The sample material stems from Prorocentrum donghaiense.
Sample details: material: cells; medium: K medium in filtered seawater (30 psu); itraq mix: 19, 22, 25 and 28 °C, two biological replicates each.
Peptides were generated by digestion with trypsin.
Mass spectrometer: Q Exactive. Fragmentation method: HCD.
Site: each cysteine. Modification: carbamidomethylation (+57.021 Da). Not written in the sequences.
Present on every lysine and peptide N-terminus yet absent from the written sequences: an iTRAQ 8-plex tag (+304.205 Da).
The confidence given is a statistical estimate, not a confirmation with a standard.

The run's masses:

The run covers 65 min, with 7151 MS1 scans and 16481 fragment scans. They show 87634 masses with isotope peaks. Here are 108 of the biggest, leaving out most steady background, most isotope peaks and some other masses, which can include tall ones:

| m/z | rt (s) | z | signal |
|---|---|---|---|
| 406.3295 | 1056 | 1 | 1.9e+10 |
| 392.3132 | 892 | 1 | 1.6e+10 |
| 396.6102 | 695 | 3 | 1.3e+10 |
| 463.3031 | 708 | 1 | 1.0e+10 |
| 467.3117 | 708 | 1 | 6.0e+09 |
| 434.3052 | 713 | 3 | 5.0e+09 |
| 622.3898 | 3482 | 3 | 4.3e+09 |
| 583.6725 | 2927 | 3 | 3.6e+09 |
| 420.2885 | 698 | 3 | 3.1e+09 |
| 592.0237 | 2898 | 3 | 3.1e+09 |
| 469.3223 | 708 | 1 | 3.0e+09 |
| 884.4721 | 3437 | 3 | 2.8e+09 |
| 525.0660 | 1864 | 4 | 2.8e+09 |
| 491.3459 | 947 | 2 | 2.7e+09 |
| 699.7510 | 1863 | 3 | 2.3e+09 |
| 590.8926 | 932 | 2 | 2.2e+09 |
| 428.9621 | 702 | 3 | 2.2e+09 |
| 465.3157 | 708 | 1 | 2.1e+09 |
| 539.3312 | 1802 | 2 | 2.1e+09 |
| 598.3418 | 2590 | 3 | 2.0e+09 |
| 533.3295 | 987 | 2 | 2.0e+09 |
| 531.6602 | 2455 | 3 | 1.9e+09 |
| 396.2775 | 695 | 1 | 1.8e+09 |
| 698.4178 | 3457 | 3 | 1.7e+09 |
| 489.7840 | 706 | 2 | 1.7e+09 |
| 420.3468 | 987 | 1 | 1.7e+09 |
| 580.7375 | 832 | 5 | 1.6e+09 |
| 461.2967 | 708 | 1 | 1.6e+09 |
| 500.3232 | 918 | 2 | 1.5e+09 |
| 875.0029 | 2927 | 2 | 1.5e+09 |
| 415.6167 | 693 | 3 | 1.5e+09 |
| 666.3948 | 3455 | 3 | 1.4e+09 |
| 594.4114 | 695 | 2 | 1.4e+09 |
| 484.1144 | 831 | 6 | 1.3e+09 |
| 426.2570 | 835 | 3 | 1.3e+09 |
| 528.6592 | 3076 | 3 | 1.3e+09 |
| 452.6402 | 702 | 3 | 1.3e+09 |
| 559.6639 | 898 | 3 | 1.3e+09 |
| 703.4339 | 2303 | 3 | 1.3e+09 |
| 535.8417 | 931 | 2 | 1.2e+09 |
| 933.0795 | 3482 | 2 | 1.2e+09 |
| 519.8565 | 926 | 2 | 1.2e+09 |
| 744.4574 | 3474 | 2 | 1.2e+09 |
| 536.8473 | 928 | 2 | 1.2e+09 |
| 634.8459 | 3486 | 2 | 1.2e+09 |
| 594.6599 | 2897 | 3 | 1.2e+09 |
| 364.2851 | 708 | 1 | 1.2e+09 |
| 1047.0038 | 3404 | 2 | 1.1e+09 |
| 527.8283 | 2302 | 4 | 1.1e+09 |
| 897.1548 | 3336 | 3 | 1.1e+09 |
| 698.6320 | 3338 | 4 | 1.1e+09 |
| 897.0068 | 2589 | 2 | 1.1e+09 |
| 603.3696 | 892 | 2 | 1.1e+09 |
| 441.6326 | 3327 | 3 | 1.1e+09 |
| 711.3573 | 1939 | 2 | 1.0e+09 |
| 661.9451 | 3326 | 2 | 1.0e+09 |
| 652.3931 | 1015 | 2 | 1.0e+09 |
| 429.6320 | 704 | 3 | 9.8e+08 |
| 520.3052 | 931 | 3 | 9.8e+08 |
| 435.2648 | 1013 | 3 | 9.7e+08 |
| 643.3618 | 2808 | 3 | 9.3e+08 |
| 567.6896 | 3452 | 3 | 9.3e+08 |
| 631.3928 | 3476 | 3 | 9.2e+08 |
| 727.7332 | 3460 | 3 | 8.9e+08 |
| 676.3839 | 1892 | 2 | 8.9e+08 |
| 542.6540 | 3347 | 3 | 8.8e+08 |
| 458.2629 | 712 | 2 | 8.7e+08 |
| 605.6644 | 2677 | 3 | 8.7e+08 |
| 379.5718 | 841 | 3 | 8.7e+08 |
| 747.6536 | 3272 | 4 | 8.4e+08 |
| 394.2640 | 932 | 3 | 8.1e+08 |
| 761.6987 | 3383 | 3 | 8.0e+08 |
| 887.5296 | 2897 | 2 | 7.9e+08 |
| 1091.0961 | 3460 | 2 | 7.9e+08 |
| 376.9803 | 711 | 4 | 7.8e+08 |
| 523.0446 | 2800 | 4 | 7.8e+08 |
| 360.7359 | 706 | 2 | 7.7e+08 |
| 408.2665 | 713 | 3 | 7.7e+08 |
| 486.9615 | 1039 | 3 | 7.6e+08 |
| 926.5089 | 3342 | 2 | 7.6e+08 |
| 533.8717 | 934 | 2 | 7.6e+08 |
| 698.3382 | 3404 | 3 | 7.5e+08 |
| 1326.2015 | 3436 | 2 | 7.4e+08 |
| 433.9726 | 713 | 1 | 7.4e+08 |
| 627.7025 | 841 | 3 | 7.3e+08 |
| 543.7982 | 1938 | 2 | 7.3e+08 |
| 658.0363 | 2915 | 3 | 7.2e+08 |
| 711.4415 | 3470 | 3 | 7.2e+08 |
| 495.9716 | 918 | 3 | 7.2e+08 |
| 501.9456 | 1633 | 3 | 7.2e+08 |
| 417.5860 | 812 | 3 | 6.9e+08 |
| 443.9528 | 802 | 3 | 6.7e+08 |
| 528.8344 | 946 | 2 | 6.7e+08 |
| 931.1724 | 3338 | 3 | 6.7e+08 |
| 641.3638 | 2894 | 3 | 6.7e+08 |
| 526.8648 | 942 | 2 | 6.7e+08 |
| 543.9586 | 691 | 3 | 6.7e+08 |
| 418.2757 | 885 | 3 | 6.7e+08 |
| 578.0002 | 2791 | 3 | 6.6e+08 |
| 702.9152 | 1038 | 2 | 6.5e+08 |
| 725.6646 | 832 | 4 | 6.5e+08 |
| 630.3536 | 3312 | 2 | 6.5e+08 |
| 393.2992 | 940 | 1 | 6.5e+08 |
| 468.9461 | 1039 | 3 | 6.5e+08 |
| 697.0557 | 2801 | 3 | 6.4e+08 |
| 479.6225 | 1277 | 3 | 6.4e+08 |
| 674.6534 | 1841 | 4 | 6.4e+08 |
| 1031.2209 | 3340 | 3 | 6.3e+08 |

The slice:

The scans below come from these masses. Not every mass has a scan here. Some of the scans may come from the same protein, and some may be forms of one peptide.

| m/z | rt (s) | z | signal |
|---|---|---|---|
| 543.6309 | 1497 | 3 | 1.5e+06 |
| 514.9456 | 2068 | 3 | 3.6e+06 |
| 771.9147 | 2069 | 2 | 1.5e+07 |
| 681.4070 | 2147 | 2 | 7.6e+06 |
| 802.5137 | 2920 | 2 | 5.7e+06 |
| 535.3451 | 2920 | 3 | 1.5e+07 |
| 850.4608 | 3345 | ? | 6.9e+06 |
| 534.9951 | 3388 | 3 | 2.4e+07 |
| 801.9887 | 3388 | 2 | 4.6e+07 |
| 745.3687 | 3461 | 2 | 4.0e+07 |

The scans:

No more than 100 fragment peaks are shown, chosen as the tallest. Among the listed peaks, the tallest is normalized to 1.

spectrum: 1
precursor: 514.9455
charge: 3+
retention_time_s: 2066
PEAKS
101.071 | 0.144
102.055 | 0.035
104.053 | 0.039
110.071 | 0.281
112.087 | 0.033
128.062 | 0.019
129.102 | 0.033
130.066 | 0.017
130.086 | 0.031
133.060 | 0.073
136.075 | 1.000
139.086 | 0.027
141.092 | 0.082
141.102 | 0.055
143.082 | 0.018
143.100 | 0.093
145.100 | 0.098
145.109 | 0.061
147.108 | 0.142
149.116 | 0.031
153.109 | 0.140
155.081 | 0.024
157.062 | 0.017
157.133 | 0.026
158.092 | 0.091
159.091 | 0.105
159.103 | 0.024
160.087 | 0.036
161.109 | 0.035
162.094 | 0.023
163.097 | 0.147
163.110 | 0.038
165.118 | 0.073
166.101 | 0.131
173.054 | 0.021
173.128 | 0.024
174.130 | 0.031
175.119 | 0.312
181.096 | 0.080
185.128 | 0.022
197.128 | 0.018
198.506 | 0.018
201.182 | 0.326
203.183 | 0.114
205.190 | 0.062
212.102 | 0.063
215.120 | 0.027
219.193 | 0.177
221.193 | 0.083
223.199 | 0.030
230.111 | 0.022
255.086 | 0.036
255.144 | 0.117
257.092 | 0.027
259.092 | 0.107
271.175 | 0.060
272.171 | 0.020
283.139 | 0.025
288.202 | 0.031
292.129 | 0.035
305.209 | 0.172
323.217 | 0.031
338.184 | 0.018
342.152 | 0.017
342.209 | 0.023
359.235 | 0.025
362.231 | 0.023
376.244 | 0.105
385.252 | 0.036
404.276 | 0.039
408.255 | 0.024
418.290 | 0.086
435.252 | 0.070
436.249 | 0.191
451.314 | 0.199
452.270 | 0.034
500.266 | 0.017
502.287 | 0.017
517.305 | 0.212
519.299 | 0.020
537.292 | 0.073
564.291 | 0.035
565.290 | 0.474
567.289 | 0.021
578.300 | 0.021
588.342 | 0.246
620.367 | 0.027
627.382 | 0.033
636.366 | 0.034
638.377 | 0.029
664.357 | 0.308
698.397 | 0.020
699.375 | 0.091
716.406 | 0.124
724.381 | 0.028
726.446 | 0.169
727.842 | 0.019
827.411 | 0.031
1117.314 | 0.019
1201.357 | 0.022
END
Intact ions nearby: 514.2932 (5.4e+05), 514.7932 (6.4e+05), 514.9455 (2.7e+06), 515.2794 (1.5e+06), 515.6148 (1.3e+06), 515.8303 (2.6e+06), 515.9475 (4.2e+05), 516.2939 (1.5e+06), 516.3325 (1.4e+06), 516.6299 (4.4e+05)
Identified fragments: {"Q immonium": 101.071, "E immonium": 102.055, "M immonium": 104.053, "R-NH3 immonium": 112.087, "Y immonium": 136.075, "int. AL-CO": 157.133, "y1-NH3": 158.092, "y1": 175.119, "int. AL": 185.128, "int. AGT-H2O": 212.102, "int. AGT": 230.111, "y2-NH3": 271.175, "y2": 288.202, "int. YQ": 292.129, "whole tag": 305.209, "y3-NH3": 342.209, "y3": 359.235, "a1": 408.255, "b1": 436.249, "y5": 517.305, "a2": 537.292, "b2": 565.290, "y6": 588.342, "a3": 636.366, "b3": 664.357, "y7-H2O": 698.397, "y7-NH3": 699.375, "y7": 716.406, "b4": 827.411}
Candidate: MEVYQAGTALR
Confidence: very strong, 99%
Source protein: Uncharacterized protein (PCOR1329_LOCUS1197, A0ABN9PA80, Prorocentrum cordatum)

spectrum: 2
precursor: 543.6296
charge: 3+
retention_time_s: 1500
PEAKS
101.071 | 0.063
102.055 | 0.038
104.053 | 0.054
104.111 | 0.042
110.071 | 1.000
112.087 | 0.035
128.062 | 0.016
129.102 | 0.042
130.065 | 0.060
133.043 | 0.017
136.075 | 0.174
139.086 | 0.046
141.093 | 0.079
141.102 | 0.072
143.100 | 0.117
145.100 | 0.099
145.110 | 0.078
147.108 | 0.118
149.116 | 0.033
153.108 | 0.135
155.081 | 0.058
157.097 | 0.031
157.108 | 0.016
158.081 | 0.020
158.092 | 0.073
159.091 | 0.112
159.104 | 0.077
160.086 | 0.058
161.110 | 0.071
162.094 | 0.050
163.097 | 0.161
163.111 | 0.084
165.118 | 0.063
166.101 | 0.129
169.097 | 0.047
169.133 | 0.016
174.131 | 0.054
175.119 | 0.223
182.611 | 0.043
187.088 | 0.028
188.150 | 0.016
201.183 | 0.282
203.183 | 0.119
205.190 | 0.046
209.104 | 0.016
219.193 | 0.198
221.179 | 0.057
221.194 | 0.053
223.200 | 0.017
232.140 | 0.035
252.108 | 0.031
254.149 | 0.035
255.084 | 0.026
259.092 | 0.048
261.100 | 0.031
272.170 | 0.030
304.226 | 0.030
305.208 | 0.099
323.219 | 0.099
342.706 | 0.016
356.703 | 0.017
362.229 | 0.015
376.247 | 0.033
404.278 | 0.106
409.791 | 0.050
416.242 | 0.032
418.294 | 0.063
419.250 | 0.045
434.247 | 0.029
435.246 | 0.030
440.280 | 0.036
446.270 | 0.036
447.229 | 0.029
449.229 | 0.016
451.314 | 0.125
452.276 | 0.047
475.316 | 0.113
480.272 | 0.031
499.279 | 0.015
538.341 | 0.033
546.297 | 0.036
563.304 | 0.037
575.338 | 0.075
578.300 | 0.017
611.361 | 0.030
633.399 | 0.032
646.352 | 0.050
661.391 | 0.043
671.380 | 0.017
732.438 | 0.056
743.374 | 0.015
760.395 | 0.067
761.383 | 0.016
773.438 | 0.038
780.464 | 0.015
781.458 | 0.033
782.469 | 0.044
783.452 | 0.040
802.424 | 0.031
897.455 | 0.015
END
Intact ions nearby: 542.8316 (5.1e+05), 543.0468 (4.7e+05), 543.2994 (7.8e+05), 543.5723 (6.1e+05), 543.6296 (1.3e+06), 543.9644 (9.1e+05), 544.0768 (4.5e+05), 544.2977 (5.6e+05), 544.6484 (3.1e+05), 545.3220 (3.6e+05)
Identified fragments: {"E immonium": 102.055, "H immonium": 110.071, "R-NH3 immonium": 112.087, "y1-H2O": 157.108, "y1-NH3": 158.092, "W immonium": 159.091, "y1": 175.119, "b1": 404.278, "b5^2": 435.246, "y4": 446.270, "y8^2": 449.229, "b2": 475.316, "a3": 633.399, "y6": 646.352, "b3": 661.391, "b4": 732.438, "y7-NH3": 743.374, "y7": 760.395, "y8": 897.455}
Candidate: VAWAHNAEVTAR
Confidence: moderate, 80%
Source protein: phosphoserine phosphatase (PCOR1329_LOCUS54606, A0ABN9V759, Prorocentrum cordatum), if the peptide is right

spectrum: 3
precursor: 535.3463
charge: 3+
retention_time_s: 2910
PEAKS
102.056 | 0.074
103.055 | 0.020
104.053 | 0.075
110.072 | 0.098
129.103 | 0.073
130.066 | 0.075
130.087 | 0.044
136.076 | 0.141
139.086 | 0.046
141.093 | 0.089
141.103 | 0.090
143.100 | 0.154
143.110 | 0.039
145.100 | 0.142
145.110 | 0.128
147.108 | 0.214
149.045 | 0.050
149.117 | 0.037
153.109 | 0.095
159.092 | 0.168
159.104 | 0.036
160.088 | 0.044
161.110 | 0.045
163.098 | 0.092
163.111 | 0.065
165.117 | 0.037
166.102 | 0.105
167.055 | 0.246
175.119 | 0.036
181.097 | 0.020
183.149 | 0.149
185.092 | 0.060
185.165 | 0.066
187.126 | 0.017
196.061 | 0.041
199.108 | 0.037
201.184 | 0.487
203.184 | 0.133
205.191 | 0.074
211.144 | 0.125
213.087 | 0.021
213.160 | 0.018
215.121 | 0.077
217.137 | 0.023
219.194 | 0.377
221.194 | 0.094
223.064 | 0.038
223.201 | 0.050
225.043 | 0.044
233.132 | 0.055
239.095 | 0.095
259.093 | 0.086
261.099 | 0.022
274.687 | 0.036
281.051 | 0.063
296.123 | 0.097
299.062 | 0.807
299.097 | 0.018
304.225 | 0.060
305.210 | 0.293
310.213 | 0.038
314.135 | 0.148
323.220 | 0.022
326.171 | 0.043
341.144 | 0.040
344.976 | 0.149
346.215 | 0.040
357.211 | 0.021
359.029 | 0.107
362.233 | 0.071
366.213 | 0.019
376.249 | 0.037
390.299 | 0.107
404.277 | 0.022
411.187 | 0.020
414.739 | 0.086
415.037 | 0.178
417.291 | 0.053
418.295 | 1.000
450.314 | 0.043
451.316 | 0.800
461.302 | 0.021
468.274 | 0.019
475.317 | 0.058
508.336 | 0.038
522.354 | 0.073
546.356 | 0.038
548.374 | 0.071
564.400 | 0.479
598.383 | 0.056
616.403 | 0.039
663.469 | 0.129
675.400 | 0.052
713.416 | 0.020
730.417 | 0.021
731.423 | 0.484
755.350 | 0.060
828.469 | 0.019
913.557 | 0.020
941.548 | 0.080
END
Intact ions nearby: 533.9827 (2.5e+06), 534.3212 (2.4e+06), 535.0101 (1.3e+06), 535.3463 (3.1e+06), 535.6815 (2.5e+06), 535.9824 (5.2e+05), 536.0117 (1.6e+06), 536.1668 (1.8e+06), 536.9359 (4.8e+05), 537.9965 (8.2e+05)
Identified fragments: {"int. PTD-H2O": 296.123, "whole tag": 305.210, "int. PLV": 310.213, "int. PTD": 314.135, "int. DPL": 326.171, "a1": 390.299, "int. PTDP": 411.187, "b1": 418.295, "y1": 451.316, "y2": 564.400, "b3-H2O": 598.383, "b3": 616.403, "y3": 663.469, "b4-H2O": 713.416, "b4": 731.423, "b5": 828.469, "a6": 913.557, "b6": 941.548}
Candidate: LPTDPLVLK
Confidence: very strong, 99%
Source protein: RNA helicase (PCOR1329_LOCUS67383, A0ABN9WLL8, Prorocentrum cordatum)

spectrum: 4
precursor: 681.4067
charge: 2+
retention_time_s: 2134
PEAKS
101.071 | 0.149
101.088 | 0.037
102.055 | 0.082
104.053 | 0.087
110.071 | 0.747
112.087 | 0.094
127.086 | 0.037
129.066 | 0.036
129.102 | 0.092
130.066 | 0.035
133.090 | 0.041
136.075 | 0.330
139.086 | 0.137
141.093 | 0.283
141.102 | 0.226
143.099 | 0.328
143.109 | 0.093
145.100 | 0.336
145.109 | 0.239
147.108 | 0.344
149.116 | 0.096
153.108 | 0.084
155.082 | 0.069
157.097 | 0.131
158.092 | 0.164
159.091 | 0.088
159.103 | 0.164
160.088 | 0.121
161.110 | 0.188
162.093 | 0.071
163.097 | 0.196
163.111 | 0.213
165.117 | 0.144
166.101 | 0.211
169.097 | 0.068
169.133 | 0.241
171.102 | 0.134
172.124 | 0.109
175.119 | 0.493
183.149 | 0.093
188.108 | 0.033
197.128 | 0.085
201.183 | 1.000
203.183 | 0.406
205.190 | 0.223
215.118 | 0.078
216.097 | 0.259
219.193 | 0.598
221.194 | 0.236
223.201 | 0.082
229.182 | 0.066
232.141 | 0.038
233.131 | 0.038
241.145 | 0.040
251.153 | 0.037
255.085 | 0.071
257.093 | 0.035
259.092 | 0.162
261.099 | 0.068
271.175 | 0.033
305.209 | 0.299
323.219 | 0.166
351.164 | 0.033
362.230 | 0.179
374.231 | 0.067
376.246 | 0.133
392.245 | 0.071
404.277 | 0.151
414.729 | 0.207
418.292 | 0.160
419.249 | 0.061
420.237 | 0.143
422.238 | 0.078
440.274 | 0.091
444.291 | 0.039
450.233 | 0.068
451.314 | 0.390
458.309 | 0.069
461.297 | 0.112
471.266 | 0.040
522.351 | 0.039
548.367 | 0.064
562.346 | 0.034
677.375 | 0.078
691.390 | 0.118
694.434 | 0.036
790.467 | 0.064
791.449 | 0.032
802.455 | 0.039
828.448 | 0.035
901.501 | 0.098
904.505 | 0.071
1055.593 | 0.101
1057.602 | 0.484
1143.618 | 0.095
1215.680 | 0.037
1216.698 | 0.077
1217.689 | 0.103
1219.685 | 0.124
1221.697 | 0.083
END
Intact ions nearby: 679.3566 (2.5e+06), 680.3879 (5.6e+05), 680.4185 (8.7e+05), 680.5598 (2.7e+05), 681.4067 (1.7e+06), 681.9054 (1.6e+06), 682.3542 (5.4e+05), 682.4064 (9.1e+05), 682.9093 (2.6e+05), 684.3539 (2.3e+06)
Identified fragments: {"E immonium": 102.055, "R-NH3 immonium": 112.087, "y1-NH3": 158.092, "y1": 175.119, "y2-NH3": 215.118, "y2": 232.141, "b1": 362.230, "y4": 458.309, "b2": 461.297, "y7": 802.455, "y8": 901.501, "b6": 904.505}
Candidate: GVVTNELLGR
Confidence: weak, 50%
Source protein: Uncharacterized protein (PCOR1329_LOCUS77212, A0ABN9XNP5, Prorocentrum cordatum), if the peptide is right

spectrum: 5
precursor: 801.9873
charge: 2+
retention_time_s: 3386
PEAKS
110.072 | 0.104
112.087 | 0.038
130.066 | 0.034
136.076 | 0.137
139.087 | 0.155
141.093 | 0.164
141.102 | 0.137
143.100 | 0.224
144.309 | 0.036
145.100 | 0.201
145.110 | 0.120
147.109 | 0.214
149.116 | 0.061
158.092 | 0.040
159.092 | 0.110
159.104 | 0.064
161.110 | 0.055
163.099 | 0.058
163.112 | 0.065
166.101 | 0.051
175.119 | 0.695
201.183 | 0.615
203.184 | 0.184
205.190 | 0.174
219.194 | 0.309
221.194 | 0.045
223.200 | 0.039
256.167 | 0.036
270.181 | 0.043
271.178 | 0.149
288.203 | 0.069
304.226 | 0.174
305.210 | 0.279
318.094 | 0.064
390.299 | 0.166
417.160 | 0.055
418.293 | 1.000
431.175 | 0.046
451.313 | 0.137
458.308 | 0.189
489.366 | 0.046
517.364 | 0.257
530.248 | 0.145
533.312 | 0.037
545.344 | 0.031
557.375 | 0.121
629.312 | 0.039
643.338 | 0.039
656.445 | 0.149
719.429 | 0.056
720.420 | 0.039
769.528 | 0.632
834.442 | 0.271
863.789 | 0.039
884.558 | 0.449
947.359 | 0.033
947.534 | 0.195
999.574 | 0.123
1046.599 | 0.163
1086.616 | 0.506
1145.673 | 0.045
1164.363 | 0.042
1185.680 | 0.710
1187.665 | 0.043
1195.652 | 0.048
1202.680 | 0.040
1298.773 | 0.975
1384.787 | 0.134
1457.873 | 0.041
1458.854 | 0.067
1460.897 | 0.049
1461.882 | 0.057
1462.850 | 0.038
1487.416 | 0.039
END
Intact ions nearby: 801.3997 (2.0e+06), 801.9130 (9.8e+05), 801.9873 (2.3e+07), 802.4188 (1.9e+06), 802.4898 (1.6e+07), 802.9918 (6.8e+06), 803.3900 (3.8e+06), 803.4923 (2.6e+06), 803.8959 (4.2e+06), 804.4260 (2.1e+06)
Identified fragments: {"R-NH3 immonium": 112.087, "y1-NH3": 158.092, "y1": 175.119, "int. VVG": 256.167, "int. VGI": 270.181, "y2-NH3": 271.178, "y2": 288.203, "whole tag": 305.210, "int. SDD": 318.094, "a1": 390.299, "int. VSDD": 417.160, "b1": 418.293, "int. SDDI": 431.175, "y4": 458.308, "a2": 489.366, "b2": 517.364, "y5": 557.375, "y6": 656.445, "b4": 719.429, "y7": 769.528, "b5": 834.442, "y8": 884.558, "b6": 947.534, "y9": 999.574, "b7": 1046.599, "y10": 1086.616, "b8": 1145.673, "y11": 1185.680, "b9": 1202.680}
Candidate: LVSDDIVVGIIR
Confidence: very strong, 99%
Source protein: Adenylate kinase active site lid domain-containing protein (PCOR1329_LOCUS32190, A0ABN9SSH6, Prorocentrum cordatum)

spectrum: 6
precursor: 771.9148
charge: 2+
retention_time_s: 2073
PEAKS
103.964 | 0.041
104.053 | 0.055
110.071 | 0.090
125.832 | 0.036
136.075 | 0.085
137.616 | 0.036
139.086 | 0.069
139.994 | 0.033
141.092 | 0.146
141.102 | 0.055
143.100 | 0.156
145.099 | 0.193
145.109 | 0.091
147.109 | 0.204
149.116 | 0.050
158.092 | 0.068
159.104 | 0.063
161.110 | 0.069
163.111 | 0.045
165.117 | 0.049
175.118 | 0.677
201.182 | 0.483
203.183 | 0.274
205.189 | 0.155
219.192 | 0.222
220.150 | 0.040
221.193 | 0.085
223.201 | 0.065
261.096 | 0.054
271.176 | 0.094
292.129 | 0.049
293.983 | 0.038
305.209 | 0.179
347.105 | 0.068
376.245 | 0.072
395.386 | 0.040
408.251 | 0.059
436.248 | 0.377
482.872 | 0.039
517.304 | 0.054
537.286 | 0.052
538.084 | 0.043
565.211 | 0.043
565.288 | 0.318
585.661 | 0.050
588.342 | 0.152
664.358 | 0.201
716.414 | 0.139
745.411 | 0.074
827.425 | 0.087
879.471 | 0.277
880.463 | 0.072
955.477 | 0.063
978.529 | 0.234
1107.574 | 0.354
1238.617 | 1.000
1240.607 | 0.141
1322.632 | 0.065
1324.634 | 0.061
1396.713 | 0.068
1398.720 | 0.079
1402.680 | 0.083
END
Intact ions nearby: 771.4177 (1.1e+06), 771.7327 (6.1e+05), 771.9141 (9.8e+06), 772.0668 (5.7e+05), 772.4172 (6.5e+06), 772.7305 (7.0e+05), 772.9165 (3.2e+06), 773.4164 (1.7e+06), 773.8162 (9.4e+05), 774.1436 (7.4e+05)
The same neutral mass as scan 1, at another charge and at about the same time. Recurring here: scan 1's b1, b2, b3, b4, y1, y5, y6 and y7.
Identified fragments: {"M immonium": 104.053, "Y immonium": 136.075, "y1-NH3": 158.092, "y1": 175.118, "y2-NH3": 271.176, "int. YQ": 292.129, "whole tag": 305.209, "a1": 408.251, "b1": 436.248, "y5": 517.304, "a2": 537.286, "b2": 565.288, "y6": 588.342, "b3": 664.358, "y7": 716.414, "b4": 827.425, "y8": 879.471, "b5": 955.477, "y9": 978.529, "y10": 1107.574, "b9-NH3": 1238.617}
Candidate: MEVYQAGTALR
Confidence: very strong, 99%
Source protein: Uncharacterized protein (PCOR1329_LOCUS1197, A0ABN9PA80, Prorocentrum cordatum)

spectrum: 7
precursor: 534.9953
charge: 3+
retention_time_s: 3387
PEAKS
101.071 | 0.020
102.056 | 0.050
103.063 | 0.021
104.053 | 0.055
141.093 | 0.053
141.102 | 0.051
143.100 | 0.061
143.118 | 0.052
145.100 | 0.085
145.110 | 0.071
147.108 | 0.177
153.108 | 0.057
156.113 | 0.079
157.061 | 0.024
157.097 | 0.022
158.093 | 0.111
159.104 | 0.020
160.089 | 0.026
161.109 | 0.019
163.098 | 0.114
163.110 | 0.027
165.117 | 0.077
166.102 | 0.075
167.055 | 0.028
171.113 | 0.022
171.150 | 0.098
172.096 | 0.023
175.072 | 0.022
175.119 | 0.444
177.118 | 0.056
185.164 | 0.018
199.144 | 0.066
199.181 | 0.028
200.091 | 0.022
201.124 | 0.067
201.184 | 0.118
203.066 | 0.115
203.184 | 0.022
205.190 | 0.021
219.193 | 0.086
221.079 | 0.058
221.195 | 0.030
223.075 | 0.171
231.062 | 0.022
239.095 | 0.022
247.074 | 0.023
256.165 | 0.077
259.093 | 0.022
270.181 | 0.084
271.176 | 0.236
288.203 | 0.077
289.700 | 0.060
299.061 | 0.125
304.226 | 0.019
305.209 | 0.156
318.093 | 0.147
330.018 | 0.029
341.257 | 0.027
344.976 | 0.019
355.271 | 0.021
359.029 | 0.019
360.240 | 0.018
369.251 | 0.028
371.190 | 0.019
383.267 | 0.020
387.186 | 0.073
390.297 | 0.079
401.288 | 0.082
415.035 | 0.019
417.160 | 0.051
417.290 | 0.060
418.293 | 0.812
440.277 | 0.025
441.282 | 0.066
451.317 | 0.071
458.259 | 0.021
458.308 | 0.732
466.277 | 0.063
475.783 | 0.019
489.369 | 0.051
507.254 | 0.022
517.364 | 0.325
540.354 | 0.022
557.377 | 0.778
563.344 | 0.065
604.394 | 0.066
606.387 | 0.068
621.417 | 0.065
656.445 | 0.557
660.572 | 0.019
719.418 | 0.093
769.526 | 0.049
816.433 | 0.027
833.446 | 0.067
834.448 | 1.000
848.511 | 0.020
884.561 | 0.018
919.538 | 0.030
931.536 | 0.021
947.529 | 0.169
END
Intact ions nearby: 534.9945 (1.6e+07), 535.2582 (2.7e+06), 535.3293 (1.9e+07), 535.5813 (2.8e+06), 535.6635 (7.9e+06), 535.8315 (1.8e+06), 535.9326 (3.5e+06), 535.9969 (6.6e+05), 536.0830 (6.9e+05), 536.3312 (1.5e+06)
The same neutral mass as scan 5, at another charge and at about the same time. The peaks in common include scan 5's b6, y1, y2, y4, y5, y6, y7 and y8.
Identified fragments: {"int. GI-CO": 143.118, "int. VG": 157.097, "y1-NH3": 158.093, "int. GI": 171.113, "int. VV-CO": 171.150, "int. SD-CO": 175.072, "y1": 175.119, "int. VV": 199.144, "int. SD": 203.066, "int. DD": 231.062, "int. VVG": 256.165, "int. VGI": 270.181, "y2-NH3": 271.176, "y2": 288.203, "int. SDD": 318.093, "int. IVVG": 369.251, "int. VGII": 383.267, "a1": 390.297, "y3": 401.288, "int. VSDD": 417.160, "b1": 418.293, "y4-NH3": 441.282, "y4": 458.308, "a2": 489.369, "b2": 517.364, "y5-NH3": 540.354, "y5": 557.377, "b3": 604.394, "y6": 656.445, "b4": 719.418, "y7": 769.526, "b5-H2O": 816.433, "b5": 834.448, "y8": 884.561, "a6": 919.538, "b6": 947.529}
Candidate: LVSDDIVVGIIR
Confidence: very strong, 99%
Source protein: Adenylate kinase active site lid domain-containing protein (PCOR1329_LOCUS32190, A0ABN9SSH6, Prorocentrum cordatum)

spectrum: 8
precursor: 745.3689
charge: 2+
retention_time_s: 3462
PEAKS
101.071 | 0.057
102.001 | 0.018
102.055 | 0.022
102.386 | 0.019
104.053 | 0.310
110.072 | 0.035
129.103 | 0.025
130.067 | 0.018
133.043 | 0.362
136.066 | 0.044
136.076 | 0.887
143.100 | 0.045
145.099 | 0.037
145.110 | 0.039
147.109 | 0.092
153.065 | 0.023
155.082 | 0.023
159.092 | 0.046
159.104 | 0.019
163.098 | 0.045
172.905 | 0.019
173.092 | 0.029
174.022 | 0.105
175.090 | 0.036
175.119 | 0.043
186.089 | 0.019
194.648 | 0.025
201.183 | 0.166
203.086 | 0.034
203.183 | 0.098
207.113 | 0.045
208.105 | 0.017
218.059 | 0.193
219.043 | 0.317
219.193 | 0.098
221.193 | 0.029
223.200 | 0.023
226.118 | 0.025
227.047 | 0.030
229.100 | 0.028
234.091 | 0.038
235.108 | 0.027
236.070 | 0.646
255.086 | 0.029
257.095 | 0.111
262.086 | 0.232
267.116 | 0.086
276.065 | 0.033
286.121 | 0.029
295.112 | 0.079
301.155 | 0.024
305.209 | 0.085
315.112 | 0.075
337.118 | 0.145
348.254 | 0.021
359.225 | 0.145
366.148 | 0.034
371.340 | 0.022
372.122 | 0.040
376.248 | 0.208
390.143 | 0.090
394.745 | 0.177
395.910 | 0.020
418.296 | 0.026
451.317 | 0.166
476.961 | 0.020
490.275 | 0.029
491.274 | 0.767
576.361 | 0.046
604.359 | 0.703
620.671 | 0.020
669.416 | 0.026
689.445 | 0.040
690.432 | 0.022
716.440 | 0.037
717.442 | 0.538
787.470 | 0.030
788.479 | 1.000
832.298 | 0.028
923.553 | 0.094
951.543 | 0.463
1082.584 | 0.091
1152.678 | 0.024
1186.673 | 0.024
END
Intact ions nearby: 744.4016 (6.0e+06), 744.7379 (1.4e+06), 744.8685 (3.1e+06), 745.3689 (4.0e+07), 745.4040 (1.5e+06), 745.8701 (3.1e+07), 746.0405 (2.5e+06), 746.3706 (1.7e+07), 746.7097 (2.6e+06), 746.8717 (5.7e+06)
Identified fragments: {"M immonium": 104.053, "C(cam) immonium": 133.043, "Y immonium": 136.076, "int. AT-H2O": 155.082, "int. AT": 173.092, "int. MA-CO": 175.090, "int. MA": 203.086, "int. AY-CO": 207.113, "y2-H2O": 218.059, "int. TC-CO": 234.091, "int. AY": 235.108, "y2": 236.070, "int. TC": 262.086, "int. YM-CO": 267.116, "int. YM": 295.112, "y3": 337.118, "a1": 348.254, "int. AYM": 366.148, "b1": 376.248, "y4-H2O": 390.143, "b2": 491.274, "a3": 576.361, "b3": 604.359, "a4": 689.445, "b4": 717.442, "b5": 788.479, "a6": 923.553, "b6": 951.543, "b7": 1082.584}
Candidate: ADLIAYMATCG
Confidence: very strong, 99%
Source protein: Cytochrome c domain-containing protein (PCOR1329_LOCUS83204, A0ABN9Y7E7, Prorocentrum cordatum)

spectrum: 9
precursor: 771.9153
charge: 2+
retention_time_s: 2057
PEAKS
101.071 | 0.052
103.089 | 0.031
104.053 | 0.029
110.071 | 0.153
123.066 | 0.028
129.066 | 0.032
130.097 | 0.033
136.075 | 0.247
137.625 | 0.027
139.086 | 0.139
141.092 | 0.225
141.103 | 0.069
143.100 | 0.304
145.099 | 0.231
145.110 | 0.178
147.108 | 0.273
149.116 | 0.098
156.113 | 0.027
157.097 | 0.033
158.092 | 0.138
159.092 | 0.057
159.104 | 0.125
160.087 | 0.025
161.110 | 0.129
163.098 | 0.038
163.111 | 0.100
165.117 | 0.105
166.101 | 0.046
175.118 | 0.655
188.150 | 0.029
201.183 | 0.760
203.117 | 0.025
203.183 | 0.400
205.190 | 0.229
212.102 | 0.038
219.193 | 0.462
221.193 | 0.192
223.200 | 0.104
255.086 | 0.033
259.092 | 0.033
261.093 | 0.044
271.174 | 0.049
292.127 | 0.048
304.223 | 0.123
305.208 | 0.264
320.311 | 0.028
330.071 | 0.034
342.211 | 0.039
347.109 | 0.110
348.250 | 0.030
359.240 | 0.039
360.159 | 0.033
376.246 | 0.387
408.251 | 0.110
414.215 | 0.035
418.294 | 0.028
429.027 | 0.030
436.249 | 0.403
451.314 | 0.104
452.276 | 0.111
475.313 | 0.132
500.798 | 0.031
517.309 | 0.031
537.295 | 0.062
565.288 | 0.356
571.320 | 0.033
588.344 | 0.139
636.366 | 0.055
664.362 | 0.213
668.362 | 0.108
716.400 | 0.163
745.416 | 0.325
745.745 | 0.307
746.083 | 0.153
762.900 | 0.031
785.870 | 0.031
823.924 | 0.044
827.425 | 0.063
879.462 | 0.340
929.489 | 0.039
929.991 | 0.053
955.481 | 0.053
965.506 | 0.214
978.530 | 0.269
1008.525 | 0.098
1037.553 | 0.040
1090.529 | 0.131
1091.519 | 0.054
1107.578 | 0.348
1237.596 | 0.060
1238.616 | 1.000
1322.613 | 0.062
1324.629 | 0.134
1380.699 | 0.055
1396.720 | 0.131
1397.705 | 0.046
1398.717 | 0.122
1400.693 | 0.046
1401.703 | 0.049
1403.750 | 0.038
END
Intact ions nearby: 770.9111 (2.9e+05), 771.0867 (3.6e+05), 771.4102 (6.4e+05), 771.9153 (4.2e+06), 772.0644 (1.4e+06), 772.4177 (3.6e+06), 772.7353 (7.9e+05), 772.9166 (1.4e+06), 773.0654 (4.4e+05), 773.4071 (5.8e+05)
Same precursor as scan 6 and at about the same time. Recurring here: scan 6's b5, y1, y5, y6, y7, y8, y9 and y10.
Identified fragments: {"Q immonium": 101.071, "M immonium": 104.053, "Y immonium": 136.075, "y1-NH3": 158.092, "y1": 175.118, "y2-NH3": 271.174, "whole tag": 305.208, "y3-NH3": 342.211, "y3": 359.240, "a1": 408.251, "b1": 436.249, "y5": 517.309, "a2": 537.295, "b2": 565.288, "y6-NH3": 571.320, "y6": 588.344, "a3": 636.366, "b3": 664.362, "y7": 716.400, "p-H2O^2": 762.900, "b4": 827.425, "y8": 879.462, "b5": 955.481, "y9": 978.530, "b6-H2O": 1008.525, "y10": 1107.578, "b9-H2O": 1237.596, "b9-NH3": 1238.616}
Candidate: MEVYQAGTALR
Confidence: very strong, 99%
Source protein: Uncharacterized protein (PCOR1329_LOCUS1197, A0ABN9PA80, Prorocentrum cordatum)

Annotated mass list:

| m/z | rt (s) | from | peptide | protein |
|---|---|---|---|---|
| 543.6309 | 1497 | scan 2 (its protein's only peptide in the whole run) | VAWAHNAEVTAR (uncertain) | phosphoserine phosphatase (A0ABN9V759), if the peptide is right (rests on one peptide) |
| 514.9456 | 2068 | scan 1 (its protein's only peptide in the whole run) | MEVYQAGTALR | Uncharacterized protein (A0ABN9PA80) (rests on one peptide) |
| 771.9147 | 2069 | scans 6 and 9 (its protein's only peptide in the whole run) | MEVYQAGTALR | Uncharacterized protein (A0ABN9PA80) (rests on one peptide) |
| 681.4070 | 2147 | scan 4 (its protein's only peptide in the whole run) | GVVTNELLGR (uncertain) | Uncharacterized protein (A0ABN9XNP5), if the peptide is right (rests on one peptide) |
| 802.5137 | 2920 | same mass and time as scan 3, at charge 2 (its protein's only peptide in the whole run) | LPTDPLVLK | RNA helicase (A0ABN9WLL8) (rests on one peptide) |
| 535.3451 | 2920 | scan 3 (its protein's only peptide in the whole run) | LPTDPLVLK | RNA helicase (A0ABN9WLL8) (rests on one peptide) |
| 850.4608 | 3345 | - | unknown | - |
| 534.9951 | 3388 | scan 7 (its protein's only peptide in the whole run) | LVSDDIVVGIIR | Adenylate kinase active site lid domain-containing protein (A0ABN9SSH6) (rests on one peptide) |
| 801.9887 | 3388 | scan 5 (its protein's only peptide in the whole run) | LVSDDIVVGIIR | Adenylate kinase active site lid domain-containing protein (A0ABN9SSH6) (rests on one peptide) |
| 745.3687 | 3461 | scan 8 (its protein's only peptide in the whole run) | ADLIAYMATCG | Cytochrome c domain-containing protein (A0ABN9Y7E7) (rests on one peptide) |